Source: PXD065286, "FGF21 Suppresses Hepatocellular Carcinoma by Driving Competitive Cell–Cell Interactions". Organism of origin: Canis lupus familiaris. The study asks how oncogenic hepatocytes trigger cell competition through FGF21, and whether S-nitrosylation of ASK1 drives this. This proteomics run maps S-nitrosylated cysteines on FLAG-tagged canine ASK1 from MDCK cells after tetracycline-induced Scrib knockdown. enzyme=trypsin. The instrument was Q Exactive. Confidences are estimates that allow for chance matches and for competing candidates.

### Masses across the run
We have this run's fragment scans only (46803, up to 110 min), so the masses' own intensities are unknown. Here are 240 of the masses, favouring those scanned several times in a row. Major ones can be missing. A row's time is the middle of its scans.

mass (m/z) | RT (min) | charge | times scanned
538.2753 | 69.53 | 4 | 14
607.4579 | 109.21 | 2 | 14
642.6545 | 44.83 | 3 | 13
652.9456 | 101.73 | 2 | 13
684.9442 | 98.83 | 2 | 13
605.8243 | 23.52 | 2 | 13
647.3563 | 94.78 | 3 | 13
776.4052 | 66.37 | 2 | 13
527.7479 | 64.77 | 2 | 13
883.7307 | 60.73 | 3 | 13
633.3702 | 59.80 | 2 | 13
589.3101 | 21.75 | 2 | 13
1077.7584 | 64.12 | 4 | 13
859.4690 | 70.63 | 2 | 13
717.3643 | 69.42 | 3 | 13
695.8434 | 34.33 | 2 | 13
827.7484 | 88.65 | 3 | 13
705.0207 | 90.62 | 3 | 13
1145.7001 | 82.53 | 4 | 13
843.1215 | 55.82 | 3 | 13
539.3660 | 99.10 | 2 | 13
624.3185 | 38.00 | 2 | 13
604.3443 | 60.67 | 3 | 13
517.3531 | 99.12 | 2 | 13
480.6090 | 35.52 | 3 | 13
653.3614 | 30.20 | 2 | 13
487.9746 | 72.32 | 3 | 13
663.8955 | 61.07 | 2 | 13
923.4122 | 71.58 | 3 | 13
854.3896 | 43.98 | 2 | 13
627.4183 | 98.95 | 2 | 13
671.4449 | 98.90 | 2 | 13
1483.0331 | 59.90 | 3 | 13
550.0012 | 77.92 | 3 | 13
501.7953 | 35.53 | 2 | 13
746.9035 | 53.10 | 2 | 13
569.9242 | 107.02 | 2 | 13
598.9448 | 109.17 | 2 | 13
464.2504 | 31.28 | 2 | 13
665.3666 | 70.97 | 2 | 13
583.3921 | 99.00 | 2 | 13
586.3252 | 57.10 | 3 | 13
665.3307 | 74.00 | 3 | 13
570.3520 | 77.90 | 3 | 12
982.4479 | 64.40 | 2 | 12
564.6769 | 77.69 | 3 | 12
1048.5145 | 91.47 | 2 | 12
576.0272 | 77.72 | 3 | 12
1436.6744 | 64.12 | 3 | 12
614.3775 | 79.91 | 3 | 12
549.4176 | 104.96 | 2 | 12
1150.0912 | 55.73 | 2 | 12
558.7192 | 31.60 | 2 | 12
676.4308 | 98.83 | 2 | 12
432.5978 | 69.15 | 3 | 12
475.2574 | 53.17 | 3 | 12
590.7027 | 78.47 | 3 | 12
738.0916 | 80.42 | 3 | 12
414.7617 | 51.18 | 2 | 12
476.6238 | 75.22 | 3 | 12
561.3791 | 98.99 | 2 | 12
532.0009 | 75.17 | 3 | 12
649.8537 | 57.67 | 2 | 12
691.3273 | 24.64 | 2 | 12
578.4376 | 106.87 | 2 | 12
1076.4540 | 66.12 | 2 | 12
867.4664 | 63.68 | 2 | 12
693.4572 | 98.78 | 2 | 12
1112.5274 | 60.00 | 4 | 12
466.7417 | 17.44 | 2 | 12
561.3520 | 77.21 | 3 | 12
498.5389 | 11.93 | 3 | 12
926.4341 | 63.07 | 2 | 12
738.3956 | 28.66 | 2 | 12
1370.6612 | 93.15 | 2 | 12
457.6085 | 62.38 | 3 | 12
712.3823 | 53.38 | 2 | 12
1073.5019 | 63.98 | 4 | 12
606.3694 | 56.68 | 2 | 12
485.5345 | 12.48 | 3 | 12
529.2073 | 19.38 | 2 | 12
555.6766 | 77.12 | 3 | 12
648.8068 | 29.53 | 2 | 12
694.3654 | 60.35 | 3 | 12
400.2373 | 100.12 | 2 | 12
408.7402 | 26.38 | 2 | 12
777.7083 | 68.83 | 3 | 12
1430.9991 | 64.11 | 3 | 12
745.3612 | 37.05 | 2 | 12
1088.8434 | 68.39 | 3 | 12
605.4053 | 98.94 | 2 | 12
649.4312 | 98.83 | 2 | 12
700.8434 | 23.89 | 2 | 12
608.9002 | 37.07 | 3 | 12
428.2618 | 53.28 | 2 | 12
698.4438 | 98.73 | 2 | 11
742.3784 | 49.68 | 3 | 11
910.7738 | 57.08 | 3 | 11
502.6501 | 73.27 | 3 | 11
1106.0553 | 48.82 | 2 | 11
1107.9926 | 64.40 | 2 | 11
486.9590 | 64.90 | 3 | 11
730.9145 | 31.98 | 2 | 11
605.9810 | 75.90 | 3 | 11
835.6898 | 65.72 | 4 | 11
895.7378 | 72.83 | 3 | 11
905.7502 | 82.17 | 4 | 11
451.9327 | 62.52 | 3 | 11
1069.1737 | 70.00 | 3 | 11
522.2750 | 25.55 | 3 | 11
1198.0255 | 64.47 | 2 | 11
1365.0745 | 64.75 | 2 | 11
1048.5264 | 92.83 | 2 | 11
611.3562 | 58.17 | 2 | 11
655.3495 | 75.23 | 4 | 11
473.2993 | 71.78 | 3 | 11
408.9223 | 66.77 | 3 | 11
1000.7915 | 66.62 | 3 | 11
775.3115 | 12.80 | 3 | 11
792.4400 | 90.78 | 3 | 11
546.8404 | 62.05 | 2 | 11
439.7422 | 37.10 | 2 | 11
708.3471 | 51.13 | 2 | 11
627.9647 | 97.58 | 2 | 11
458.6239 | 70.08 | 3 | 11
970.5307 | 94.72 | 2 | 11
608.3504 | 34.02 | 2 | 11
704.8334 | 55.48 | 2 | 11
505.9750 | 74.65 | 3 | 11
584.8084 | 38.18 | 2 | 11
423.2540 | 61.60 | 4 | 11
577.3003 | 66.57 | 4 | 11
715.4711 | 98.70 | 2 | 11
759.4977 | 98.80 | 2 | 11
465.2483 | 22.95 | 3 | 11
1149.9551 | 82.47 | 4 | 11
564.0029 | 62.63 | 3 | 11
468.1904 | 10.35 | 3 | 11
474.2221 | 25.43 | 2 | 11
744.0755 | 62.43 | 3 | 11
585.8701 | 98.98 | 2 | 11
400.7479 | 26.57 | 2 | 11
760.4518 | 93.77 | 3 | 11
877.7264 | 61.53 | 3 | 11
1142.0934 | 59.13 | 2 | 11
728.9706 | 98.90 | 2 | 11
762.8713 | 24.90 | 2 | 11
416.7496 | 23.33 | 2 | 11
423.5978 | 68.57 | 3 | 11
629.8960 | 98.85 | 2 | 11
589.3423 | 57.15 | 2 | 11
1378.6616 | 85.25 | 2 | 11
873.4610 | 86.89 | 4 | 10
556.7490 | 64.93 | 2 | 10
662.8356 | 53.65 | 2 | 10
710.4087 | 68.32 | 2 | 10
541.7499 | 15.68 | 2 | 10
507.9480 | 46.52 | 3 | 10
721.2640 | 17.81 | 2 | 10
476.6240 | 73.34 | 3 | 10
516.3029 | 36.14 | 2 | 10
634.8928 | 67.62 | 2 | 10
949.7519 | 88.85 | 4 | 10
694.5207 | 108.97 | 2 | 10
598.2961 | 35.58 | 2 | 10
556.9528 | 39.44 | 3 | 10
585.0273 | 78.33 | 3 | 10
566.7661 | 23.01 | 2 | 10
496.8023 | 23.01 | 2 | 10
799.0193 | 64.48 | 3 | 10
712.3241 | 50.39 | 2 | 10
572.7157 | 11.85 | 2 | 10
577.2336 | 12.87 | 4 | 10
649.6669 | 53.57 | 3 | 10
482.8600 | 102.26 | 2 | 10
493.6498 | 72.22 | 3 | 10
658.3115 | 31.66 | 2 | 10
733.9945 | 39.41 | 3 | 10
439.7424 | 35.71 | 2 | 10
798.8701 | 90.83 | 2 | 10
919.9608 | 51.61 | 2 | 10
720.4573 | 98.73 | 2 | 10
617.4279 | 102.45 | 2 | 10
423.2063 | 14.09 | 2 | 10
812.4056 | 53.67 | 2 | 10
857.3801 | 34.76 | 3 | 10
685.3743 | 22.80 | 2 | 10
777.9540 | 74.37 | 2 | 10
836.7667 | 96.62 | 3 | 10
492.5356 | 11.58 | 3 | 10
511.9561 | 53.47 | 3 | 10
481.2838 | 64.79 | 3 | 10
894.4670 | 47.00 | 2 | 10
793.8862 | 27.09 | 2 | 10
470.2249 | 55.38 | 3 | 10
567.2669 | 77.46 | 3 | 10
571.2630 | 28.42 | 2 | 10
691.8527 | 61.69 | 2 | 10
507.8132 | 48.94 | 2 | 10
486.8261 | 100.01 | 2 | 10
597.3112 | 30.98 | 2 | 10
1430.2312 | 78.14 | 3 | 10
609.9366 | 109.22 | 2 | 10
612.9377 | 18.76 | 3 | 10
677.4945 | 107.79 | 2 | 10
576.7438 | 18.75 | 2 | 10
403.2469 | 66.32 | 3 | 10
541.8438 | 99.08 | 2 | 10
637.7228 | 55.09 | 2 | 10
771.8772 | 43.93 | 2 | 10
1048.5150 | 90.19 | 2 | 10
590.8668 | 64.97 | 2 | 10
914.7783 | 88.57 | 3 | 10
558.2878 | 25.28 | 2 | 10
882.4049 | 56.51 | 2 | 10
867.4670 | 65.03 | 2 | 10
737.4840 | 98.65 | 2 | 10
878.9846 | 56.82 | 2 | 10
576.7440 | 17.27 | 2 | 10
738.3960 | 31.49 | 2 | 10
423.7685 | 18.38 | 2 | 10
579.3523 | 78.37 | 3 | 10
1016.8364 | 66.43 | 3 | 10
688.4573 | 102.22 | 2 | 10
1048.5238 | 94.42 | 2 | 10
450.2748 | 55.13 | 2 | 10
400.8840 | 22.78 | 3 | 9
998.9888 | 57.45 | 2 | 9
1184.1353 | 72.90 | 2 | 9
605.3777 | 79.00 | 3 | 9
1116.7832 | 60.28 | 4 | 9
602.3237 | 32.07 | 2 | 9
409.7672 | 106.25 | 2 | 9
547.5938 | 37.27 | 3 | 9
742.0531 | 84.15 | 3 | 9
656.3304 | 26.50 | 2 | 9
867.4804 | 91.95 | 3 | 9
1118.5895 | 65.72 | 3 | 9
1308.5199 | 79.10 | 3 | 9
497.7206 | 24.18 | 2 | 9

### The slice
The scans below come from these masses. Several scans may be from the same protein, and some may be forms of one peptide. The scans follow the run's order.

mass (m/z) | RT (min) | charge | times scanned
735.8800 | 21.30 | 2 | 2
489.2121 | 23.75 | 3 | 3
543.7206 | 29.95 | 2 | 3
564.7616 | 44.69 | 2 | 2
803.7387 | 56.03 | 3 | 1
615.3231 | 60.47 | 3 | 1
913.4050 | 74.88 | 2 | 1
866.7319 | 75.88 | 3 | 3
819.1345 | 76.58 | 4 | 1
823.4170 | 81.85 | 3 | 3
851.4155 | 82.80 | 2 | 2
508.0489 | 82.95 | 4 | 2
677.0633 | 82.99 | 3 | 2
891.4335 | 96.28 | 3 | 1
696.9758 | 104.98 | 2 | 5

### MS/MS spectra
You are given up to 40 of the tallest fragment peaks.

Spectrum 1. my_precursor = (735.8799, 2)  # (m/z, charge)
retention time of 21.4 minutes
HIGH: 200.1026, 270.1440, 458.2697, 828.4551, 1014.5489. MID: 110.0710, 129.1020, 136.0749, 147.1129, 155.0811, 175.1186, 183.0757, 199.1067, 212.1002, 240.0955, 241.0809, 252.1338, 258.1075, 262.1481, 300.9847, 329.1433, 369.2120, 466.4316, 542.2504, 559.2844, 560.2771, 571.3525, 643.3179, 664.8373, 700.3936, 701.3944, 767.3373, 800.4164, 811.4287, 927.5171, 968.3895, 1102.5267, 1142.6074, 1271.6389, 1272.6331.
Possible identities:
* TPAVSNTGALPGETR [90%]
Interpreted peaks: [(175.1186, "y1"), (199.1067, "b2"), (252.1338, "b3-H2O"), (270.1440, "b3"), (369.2120, "b4"), (542.2504, "y5-NH3"), (559.2844, "y5"), (800.4164, "y8"), (1102.5267, "y11"), (1272.6331, "y13")]

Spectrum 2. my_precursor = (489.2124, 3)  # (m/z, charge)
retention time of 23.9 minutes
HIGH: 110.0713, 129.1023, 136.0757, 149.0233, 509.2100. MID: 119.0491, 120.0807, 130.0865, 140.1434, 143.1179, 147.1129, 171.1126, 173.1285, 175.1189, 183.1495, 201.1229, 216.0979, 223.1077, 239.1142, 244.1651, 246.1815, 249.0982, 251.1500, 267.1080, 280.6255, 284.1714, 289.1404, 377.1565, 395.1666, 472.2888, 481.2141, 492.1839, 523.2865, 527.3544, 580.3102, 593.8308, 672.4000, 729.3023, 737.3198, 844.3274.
Possible identities:
* HEQNIDC[+45.9877]GGGYVK [90%]
Interpreted peaks: [(110.0713, "imm H"), (129.1023, "y1-H2O"), (130.0865, "y1-NH3"), (136.0757, "imm Y"), (147.1129, "y1"), (239.1142, "a2"), (246.1815, "y2"), (249.0982, "b2-H2O"), (267.1080, "b2"), (377.1565, "b3-H2O"), (395.1666, "b3"), (481.2141, "a4"), (492.1839, "b4-NH3"), (509.2100, "b4"), (523.2865, "y5"), (580.3102, "y6"), (729.3023, "y7"), (737.3198, "b6"), (844.3274, "y8")]

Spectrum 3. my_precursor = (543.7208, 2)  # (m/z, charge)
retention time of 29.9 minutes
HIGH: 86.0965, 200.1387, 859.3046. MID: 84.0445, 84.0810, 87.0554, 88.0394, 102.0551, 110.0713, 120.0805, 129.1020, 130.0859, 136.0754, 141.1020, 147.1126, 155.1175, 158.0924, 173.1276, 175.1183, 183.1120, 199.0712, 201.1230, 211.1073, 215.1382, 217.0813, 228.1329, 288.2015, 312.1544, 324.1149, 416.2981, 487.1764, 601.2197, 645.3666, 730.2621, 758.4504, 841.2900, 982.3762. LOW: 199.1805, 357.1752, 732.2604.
Possible identities:
* DLQENYC[+45.9877]R [90%]
Interpreted peaks: [(84.0445, "imm E-H2O"), (86.0965, "imm L/I"), (87.0554, "imm N"), (88.0394, "a1"), (102.0551, "imm E"), (136.0754, "imm Y"), (158.0924, "y1-NH3"), (175.1183, "y1"), (201.1230, "a2"), (211.1073, "b2-H2O"), (324.1149, "y2"), (357.1752, "b3"), (487.1764, "y3"), (601.2197, "y4"), (730.2621, "y5"), (841.2900, "y6-NH3")]

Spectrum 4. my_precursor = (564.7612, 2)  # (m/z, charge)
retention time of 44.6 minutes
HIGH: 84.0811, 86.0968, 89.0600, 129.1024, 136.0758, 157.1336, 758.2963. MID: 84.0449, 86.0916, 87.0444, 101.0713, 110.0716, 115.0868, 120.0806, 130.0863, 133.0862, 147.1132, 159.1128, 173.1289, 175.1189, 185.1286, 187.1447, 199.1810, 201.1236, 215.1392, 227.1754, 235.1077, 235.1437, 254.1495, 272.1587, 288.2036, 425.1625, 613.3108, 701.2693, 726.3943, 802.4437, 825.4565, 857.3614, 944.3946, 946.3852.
Possible identities:
* ALSVGFETC[+45.9877]R [90%]
Interpreted peaks: [(84.0449, "imm E-H2O"), (86.0968, "imm L/I"), (120.0806, "imm F"), (157.1336, "a2"), (173.1289, "internal-LS-CO"), (175.1189, "y1"), (185.1286, "b2"), (201.1236, "internal-LS"), (254.1495, "b3-H2O"), (272.1587, "b3"), (425.1625, "y3"), (701.2693, "y5"), (758.2963, "y6"), (857.3614, "y7"), (944.3946, "y8")]

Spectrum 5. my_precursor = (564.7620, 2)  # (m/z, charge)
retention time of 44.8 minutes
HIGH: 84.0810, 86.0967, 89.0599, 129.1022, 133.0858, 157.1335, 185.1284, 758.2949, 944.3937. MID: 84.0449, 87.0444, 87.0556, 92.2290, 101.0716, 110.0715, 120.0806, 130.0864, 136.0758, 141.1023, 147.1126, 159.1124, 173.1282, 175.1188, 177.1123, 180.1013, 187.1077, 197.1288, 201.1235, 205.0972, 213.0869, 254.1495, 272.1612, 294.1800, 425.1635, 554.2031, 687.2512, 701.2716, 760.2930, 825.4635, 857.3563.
Same precursor as scan 4 and at about the same time. Recurring here: scan 4's b2, b3, y1, y3, y5, y6, y7 and y8.
Possible identities:
* ALSVGFETC[+45.9877]R [90%]
Interpreted peaks: [(84.0449, "imm E-H2O"), (86.0967, "imm L/I"), (120.0806, "imm F"), (157.1335, "a2"), (159.1124, "internal-SV-CO"), (173.1282, "internal-LS-CO"), (175.1188, "y1"), (185.1284, "b2"), (187.1077, "internal-SV"), (201.1235, "internal-LS"), (205.0972, "internal-GF"), (254.1495, "b3-H2O"), (272.1612, "b3"), (425.1635, "y3"), (554.2031, "y4"), (701.2716, "y5"), (758.2949, "y6"), (857.3563, "y7"), (944.3937, "y8")]

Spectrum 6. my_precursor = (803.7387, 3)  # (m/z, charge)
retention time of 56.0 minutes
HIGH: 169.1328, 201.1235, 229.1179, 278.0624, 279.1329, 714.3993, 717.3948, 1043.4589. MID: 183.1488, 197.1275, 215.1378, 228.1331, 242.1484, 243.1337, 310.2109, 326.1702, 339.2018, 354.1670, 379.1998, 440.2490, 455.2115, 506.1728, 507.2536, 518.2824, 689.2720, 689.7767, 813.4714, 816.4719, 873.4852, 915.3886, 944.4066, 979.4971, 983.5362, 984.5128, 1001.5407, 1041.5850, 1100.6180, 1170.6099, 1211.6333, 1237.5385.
Possible identities:
* VWAHYEEQPVEEVVPVLEEK [90%]
Interpreted peaks: [(310.2109, "internal-PVL"), (326.1702, "internal-PVE"), (455.2115, "internal-PVEE"), (518.2824, "y4"), (714.3993, "y6"), (813.4714, "y7"), (915.3886, "b7"), (1041.5850, "y9"), (1043.4589, "b8"), (1170.6099, "y10")]

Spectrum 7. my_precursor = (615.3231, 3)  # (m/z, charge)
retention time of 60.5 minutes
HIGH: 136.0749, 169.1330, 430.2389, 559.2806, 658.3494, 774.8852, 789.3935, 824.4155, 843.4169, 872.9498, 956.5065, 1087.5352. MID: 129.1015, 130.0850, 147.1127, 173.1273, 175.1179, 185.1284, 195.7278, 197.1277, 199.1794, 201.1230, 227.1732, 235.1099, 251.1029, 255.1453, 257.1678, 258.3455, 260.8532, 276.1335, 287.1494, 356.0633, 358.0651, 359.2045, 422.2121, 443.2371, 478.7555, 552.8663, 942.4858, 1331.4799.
Possible identities:
* VPVFRPMDLMVEASPR [99%]
Interpreted peaks: [(169.1330, "a2"), (175.1179, "y1"), (197.1277, "b2"), (255.1453, "y2-NH3"), (359.2045, "y3"), (430.2389, "y4"), (559.2806, "y5"), (658.3494, "y6"), (774.8852, "y13++"), (789.3935, "y7"), (824.4155, "y14++"), (872.9498, "y15++"), (942.4858, "b8")]

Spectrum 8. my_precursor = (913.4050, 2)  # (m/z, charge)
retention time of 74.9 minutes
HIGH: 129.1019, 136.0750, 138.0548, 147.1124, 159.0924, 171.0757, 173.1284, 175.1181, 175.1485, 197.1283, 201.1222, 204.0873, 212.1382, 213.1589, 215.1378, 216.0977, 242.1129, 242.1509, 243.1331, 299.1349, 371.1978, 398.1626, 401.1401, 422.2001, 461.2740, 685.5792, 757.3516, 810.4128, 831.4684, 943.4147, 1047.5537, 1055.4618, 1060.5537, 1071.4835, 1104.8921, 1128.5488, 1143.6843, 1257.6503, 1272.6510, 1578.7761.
Possible identities:
* [+42.0106]-AGAGGGNDIQWC[+45.9877]FSQVK [90%]
Interpreted peaks: [(129.1019, "y1-H2O"), (147.1124, "y1"), (159.0924, "imm W"), (171.0757, "b2"), (242.1129, "b3"), (299.1349, "b4"), (461.2740, "y4"), (943.4147, "y7"), (1071.4835, "y8")]

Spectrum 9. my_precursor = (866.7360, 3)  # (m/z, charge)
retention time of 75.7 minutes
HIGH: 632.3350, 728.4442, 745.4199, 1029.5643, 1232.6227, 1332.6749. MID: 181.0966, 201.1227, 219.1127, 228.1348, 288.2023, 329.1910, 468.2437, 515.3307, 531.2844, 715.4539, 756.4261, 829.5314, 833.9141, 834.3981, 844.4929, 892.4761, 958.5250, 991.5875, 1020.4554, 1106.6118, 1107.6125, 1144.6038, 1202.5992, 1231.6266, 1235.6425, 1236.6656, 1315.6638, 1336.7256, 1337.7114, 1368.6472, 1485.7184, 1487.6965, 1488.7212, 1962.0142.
Possible identities:
* LNEDM[+15.9949]AC[+45.9877]SVAGITSDANVLTNELR [90%]
Interpreted peaks: [(228.1348, "b2"), (288.2023, "y2"), (531.2844, "y4"), (632.3350, "y5"), (745.4199, "y6"), (844.4929, "y7"), (958.5250, "y8"), (1029.5643, "y9"), (1144.6038, "y10"), (1231.6266, "y11"), (1232.6227, "y11 M+1"), (1315.6638, "y12-NH3"), (1332.6749, "y12")]

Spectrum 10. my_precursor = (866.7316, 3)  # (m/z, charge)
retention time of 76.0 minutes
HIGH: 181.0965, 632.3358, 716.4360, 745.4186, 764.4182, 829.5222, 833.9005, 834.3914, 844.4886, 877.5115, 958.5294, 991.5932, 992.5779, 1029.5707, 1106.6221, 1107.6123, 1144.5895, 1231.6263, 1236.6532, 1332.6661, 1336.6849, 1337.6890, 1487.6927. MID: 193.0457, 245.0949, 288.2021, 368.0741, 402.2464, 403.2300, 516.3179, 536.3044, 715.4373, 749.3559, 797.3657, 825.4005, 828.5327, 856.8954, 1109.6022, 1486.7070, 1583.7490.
Same precursor as scan 9 and at about the same time. Shared peaks include scan 9's y5, y6, y7, y8, y9, y10, y11 and y12.
Possible identities:
* LNEDM[+15.9949]AC[+45.9877]SVAGITSDANVLTNELR [90%]
Interpreted peaks: [(288.2021, "y2"), (368.0741, "internal-M[+15.9949]AC[+45.9877]"), (632.3358, "y5"), (745.4186, "y6"), (844.4886, "y7"), (958.5294, "y8"), (1029.5707, "y9"), (1144.5895, "y10"), (1231.6263, "y11"), (1332.6661, "y12")]

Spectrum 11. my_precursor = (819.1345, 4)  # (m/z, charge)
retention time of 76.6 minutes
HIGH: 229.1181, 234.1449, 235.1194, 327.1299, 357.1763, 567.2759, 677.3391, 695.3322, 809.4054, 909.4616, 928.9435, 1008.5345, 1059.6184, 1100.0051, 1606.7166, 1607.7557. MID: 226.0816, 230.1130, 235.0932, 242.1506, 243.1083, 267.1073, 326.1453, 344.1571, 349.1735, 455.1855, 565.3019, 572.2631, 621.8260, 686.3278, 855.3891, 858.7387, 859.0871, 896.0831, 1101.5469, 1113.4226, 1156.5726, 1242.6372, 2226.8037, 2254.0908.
Possible identities:
* DIQNTQC[+45.9877]LLNVEHLSAGC[+45.9877]PHVTLQFADSK [90%]
Interpreted peaks: [(229.1181, "b2"), (230.1130, "internal-TQ"), (234.1449, "y2"), (235.1194, "internal-PH"), (242.1506, "internal-IQ"), (243.1083, "internal-QN"), (267.1073, "internal-EH"), (326.1453, "internal-QNT-H2O"), (344.1571, "internal-QNT"), (349.1735, "y3"), (357.1763, "b3"), (567.2759, "y5"), (572.2631, "b5"), (621.8260, "y11++"), (695.3322, "y6"), (858.7387, "y23+++"), (909.4616, "y8"), (928.9435, "y17++"), (1008.5345, "y9"), (1100.0051, "y20++"), (1156.5726, "y21++"), (1242.6372, "y11"), (1606.7166, "y15")]

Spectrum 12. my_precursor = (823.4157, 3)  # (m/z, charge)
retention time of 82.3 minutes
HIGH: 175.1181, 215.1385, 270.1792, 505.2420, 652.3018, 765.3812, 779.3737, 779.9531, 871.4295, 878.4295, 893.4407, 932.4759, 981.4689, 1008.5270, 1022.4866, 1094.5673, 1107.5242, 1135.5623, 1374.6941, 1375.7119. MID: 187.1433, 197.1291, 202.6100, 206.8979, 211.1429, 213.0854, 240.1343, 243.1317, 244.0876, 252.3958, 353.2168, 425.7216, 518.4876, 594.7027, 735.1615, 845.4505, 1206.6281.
Possible identities:
* GAHTLDLSGELPAALEQIFDSQR [90%]
Interpreted peaks: [(175.1181, "y1"), (187.1433, "internal-TL-CO"), (197.1291, "internal-TL-H2O"), (211.1429, "internal-LP"), (215.1385, "internal-TL"), (240.1343, "internal-PAA"), (243.1317, "internal-EL"), (353.2168, "internal-LPAA"), (505.2420, "y4"), (652.3018, "y5"), (765.3812, "y6"), (893.4407, "y7"), (981.4689, "b10"), (1022.4866, "y8"), (1094.5673, "b11"), (1135.5623, "y9"), (1206.6281, "y10"), (1374.6941, "y12")]

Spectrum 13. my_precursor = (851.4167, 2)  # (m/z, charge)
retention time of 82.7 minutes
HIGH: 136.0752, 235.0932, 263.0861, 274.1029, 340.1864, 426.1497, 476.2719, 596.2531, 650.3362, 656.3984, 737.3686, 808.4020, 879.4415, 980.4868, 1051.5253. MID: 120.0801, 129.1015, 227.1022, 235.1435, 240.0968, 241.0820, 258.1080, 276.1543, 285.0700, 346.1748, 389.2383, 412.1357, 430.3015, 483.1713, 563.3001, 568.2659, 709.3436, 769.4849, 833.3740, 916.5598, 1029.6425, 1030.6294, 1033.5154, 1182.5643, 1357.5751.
Possible identities:
* SGEYSC[+45.9877]IFLPELLGK [90%]
Interpreted peaks: [(120.0801, "imm F"), (129.1015, "y1-H2O"), (136.0752, "imm Y"), (274.1029, "b3"), (340.1864, "internal-LPE"), (430.3015, "y4"), (656.3984, "y6"), (769.4849, "y7"), (916.5598, "y8"), (1029.6425, "y9")]

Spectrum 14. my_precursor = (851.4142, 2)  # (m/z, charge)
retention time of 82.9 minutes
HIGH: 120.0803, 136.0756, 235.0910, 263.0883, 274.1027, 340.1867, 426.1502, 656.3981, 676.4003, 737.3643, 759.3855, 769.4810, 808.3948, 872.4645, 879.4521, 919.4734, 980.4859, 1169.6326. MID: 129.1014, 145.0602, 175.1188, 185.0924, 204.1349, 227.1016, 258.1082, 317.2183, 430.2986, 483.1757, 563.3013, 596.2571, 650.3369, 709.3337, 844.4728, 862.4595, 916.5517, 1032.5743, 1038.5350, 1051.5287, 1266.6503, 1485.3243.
The same precursor as scan 13 and at about the same time. The peaks in common include scan 13's b3, y4, y6, y7 and y8.
Possible identities:
* SGEYSC[+45.9877]IFLPELLGK [90%]
Interpreted peaks: [(120.0803, "imm F"), (129.1014, "y1-H2O"), (136.0756, "imm Y"), (145.0602, "b2"), (204.1349, "y2"), (274.1027, "b3"), (317.2183, "y3"), (340.1867, "internal-LPE"), (430.2986, "y4"), (656.3981, "y6"), (769.4810, "y7"), (916.5517, "y8")]

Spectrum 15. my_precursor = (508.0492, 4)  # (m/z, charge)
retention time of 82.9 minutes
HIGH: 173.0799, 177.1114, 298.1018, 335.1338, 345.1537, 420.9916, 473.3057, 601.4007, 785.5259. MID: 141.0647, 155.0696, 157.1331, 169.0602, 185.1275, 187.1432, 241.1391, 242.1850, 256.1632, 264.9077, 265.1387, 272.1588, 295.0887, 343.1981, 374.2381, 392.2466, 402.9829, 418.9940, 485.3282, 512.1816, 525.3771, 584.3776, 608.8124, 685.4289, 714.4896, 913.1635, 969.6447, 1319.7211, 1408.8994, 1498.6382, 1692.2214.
Possible identities:
* EGEMTLKSALALAIKVLNK [90%]
Interpreted peaks: [(169.0602, "b2-H2O"), (256.1632, "internal-ALA"), (272.1588, "internal-SAL"), (298.1018, "b3-H2O"), (343.1981, "internal-SALA"), (374.2381, "y3"), (473.3057, "y4"), (485.3282, "y9++"), (584.3776, "y5-NH3"), (601.4007, "y5"), (714.4896, "y6"), (785.5259, "y7"), (969.6447, "y9")]

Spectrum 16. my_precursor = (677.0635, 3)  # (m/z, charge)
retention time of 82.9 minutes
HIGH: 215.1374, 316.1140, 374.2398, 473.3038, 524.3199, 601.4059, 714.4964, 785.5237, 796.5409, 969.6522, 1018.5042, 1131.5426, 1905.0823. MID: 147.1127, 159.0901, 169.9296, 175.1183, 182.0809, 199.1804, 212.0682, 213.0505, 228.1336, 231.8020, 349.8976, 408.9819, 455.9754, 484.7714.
Same neutral mass as scan 15, at another charge and at about the same time. Shared peaks include scan 15's y3, y4, y5, y6, y7 and y9.
Possible identities:
* EGEMTLKSALALAIKVLNK [90%]
Interpreted peaks: [(147.1127, "y1"), (215.1374, "internal-TL"), (228.1336, "internal-LN"), (316.1140, "b3"), (374.2398, "y3"), (473.3038, "y4"), (601.4059, "y5"), (714.4964, "y6"), (785.5237, "y7"), (969.6522, "y9")]

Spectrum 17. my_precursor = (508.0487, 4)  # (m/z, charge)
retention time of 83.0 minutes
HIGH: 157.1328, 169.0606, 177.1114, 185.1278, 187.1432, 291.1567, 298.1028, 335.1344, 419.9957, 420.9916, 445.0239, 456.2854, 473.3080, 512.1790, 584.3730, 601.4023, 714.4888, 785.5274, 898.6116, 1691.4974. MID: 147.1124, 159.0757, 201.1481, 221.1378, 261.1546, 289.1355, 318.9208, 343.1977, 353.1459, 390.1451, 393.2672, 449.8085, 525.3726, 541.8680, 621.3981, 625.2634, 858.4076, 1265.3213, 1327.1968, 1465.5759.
Same precursor as scan 15 and at about the same time. Shared peaks include that scan's y4, y5, y6 and y7.
Possible identities:
* EGEMTLKSALALAIKVLNK [90%]
Interpreted peaks: [(147.1124, "y1"), (157.1328, "internal-AL-CO"), (159.0757, "a2"), (169.0606, "b2-H2O"), (185.1278, "internal-AL"), (261.1546, "y2"), (298.1028, "b3-H2O"), (343.1977, "internal-SALA"), (393.2672, "y7++"), (449.8085, "y8++"), (456.2854, "y4-NH3"), (473.3080, "y4"), (541.8680, "y10++"), (584.3730, "y5-NH3"), (601.4023, "y5"), (714.4888, "y6"), (785.5274, "y7"), (858.4076, "b8-H2O"), (898.6116, "y8")]

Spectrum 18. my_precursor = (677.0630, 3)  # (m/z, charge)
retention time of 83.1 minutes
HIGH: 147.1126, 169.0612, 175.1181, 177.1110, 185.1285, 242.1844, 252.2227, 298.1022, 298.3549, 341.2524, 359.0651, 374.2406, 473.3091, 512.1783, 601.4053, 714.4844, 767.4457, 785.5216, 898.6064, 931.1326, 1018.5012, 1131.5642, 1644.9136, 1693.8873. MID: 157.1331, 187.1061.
The same neutral mass as scan 15, in a different charge state and at about the same time. Shared peaks include that scan's y3, y4, y5, y6 and y7.
Possible identities:
* EGEMTLKSALALAIKVLNK [90%]
Interpreted peaks: [(147.1126, "y1"), (157.1331, "internal-AL-CO"), (169.0612, "b2-H2O"), (185.1285, "internal-AL"), (242.1844, "internal-LK"), (298.1022, "b3-H2O"), (341.2524, "internal-IKV"), (374.2406, "y3"), (473.3091, "y4"), (601.4053, "y5"), (714.4844, "y6"), (785.5216, "y7"), (898.6064, "y8"), (1131.5642, "b11")]

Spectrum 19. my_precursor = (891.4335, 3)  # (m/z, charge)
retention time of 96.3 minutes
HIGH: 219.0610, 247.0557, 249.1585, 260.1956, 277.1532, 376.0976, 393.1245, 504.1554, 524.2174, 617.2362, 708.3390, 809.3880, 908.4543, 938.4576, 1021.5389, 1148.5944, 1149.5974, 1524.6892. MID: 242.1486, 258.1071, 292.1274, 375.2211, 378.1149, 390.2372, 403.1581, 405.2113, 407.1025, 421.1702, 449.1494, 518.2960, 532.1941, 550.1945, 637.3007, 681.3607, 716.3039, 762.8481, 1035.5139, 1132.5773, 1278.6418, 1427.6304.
Possible identities:
* YLLQYQEPIPC[+45.9877]EQLVTALC[+45.9877]DIK [90%]
Interpreted peaks: [(219.0610, "internal-PC[+45.9877]-CO"), (242.1486, "internal-LQ"), (247.0557, "internal-PC[+45.9877]"), (249.1585, "a2"), (258.1071, "internal-QE"), (260.1956, "y2"), (277.1532, "b2"), (292.1274, "internal-QY"), (375.2211, "y3"), (376.0976, "internal-PC[+45.9877]E"), (378.1149, "internal-LC[+45.9877]D"), (390.2372, "b3"), (403.1581, "internal-YQE-H2O"), (405.2113, "internal-LQY"), (407.1025, "internal-C[+45.9877]EQ"), (421.1702, "internal-YQE"), (449.1494, "internal-ALC[+45.9877]D"), (504.1554, "internal-PC[+45.9877]EQ"), (518.2960, "b4"), (524.2174, "y4"), (617.2362, "internal-PC[+45.9877]EQL"), (637.3007, "y5"), (681.3607, "b5"), (708.3390, "y6"), (716.3039, "internal-PC[+45.9877]EQLV"), (762.8481, "y13++"), (809.3880, "y7"), (908.4543, "y8"), (938.4576, "b7"), (1021.5389, "y9"), (1035.5139, "b8"), (1132.5773, "y10-NH3"), (1148.5944, "b9"), (1149.5974, "y10"), (1278.6418, "y11"), (1427.6304, "y12"), (1524.6892, "y13")]

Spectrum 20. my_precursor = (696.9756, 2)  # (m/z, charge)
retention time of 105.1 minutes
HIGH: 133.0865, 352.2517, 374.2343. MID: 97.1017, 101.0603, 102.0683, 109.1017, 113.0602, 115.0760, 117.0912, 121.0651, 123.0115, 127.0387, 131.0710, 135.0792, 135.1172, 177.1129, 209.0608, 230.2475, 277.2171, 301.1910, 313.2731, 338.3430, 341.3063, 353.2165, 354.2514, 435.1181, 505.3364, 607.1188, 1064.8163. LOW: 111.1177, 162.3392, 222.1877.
Possible identities: unknown

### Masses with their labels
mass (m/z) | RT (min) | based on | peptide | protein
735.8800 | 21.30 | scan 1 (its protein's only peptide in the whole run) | TPAVSNTGALPGETR | DDX24 (rests on one peptide)
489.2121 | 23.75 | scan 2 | HEQNIDC[+45.9877]GGGYVK | CALR
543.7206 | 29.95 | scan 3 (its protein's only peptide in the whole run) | DLQENYC[+45.9877]R | HGF (rests on one peptide)
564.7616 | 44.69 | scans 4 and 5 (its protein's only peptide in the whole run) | ALSVGFETC[+45.9877]R | CD44 (rests on one peptide)
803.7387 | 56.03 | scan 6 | VWAHYEEQPVEEVVPVLEEK | Staphylococcal nuclease domain-containing protein (A0A8C0S0J6)
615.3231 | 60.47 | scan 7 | VPVFRPMDLMVEASPR | PPP2R2A
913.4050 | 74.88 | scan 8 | [+42.0106]-AGAGGGNDIQWC[+45.9877]FSQVK | PPP2R2A
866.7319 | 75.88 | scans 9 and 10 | LNEDM[+15.9949]AC[+45.9877]SVAGITSDANVLTNELR | PSMA4
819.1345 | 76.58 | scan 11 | DIQNTQC[+45.9877]LLNVEHLSAGC[+45.9877]PHVTLQFADSK | Staphylococcal nuclease domain-containing protein (A0A8C0S0J6)
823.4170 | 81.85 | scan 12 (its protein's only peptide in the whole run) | GAHTLDLSGELPAALEQIFDSQR | CANT1 (rests on one peptide)
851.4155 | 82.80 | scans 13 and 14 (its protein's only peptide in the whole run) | SGEYSC[+45.9877]IFLPELLGK | BSG (rests on one peptide)
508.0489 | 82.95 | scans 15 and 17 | EGEMTLKSALALAIKVLNK | PSMA4
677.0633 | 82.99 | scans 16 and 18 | EGEMTLKSALALAIKVLNK | PSMA4
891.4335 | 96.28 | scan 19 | YLLQYQEPIPC[+45.9877]EQLVTALC[+45.9877]DIK | PSMA4
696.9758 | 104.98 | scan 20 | unknown | -

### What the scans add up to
- Scans 6 and 11: 2 peptides of Staphylococcal nuclease domain-containing protein (A0A8C0S0J6). These scans cover residues 695-714 and 858-886 of its 948 residues.
- Scans 7 and 8: 2 peptides of Serine/threonine-protein phosphatase 2A 55 kDa regulatory subunit B (PPP2R2A, A0A8C0P811). These scans cover residues 2-18 and 154-169 of its 447 residues.
- Scans 9, 10, 15, 16, 17, 18 and 19: 3 peptides of Proteasome subunit alpha type (PSMA4, A0A8C0TIY6). These scans cover residues 68-91, 97-118 and 181-199 of its 261 residues.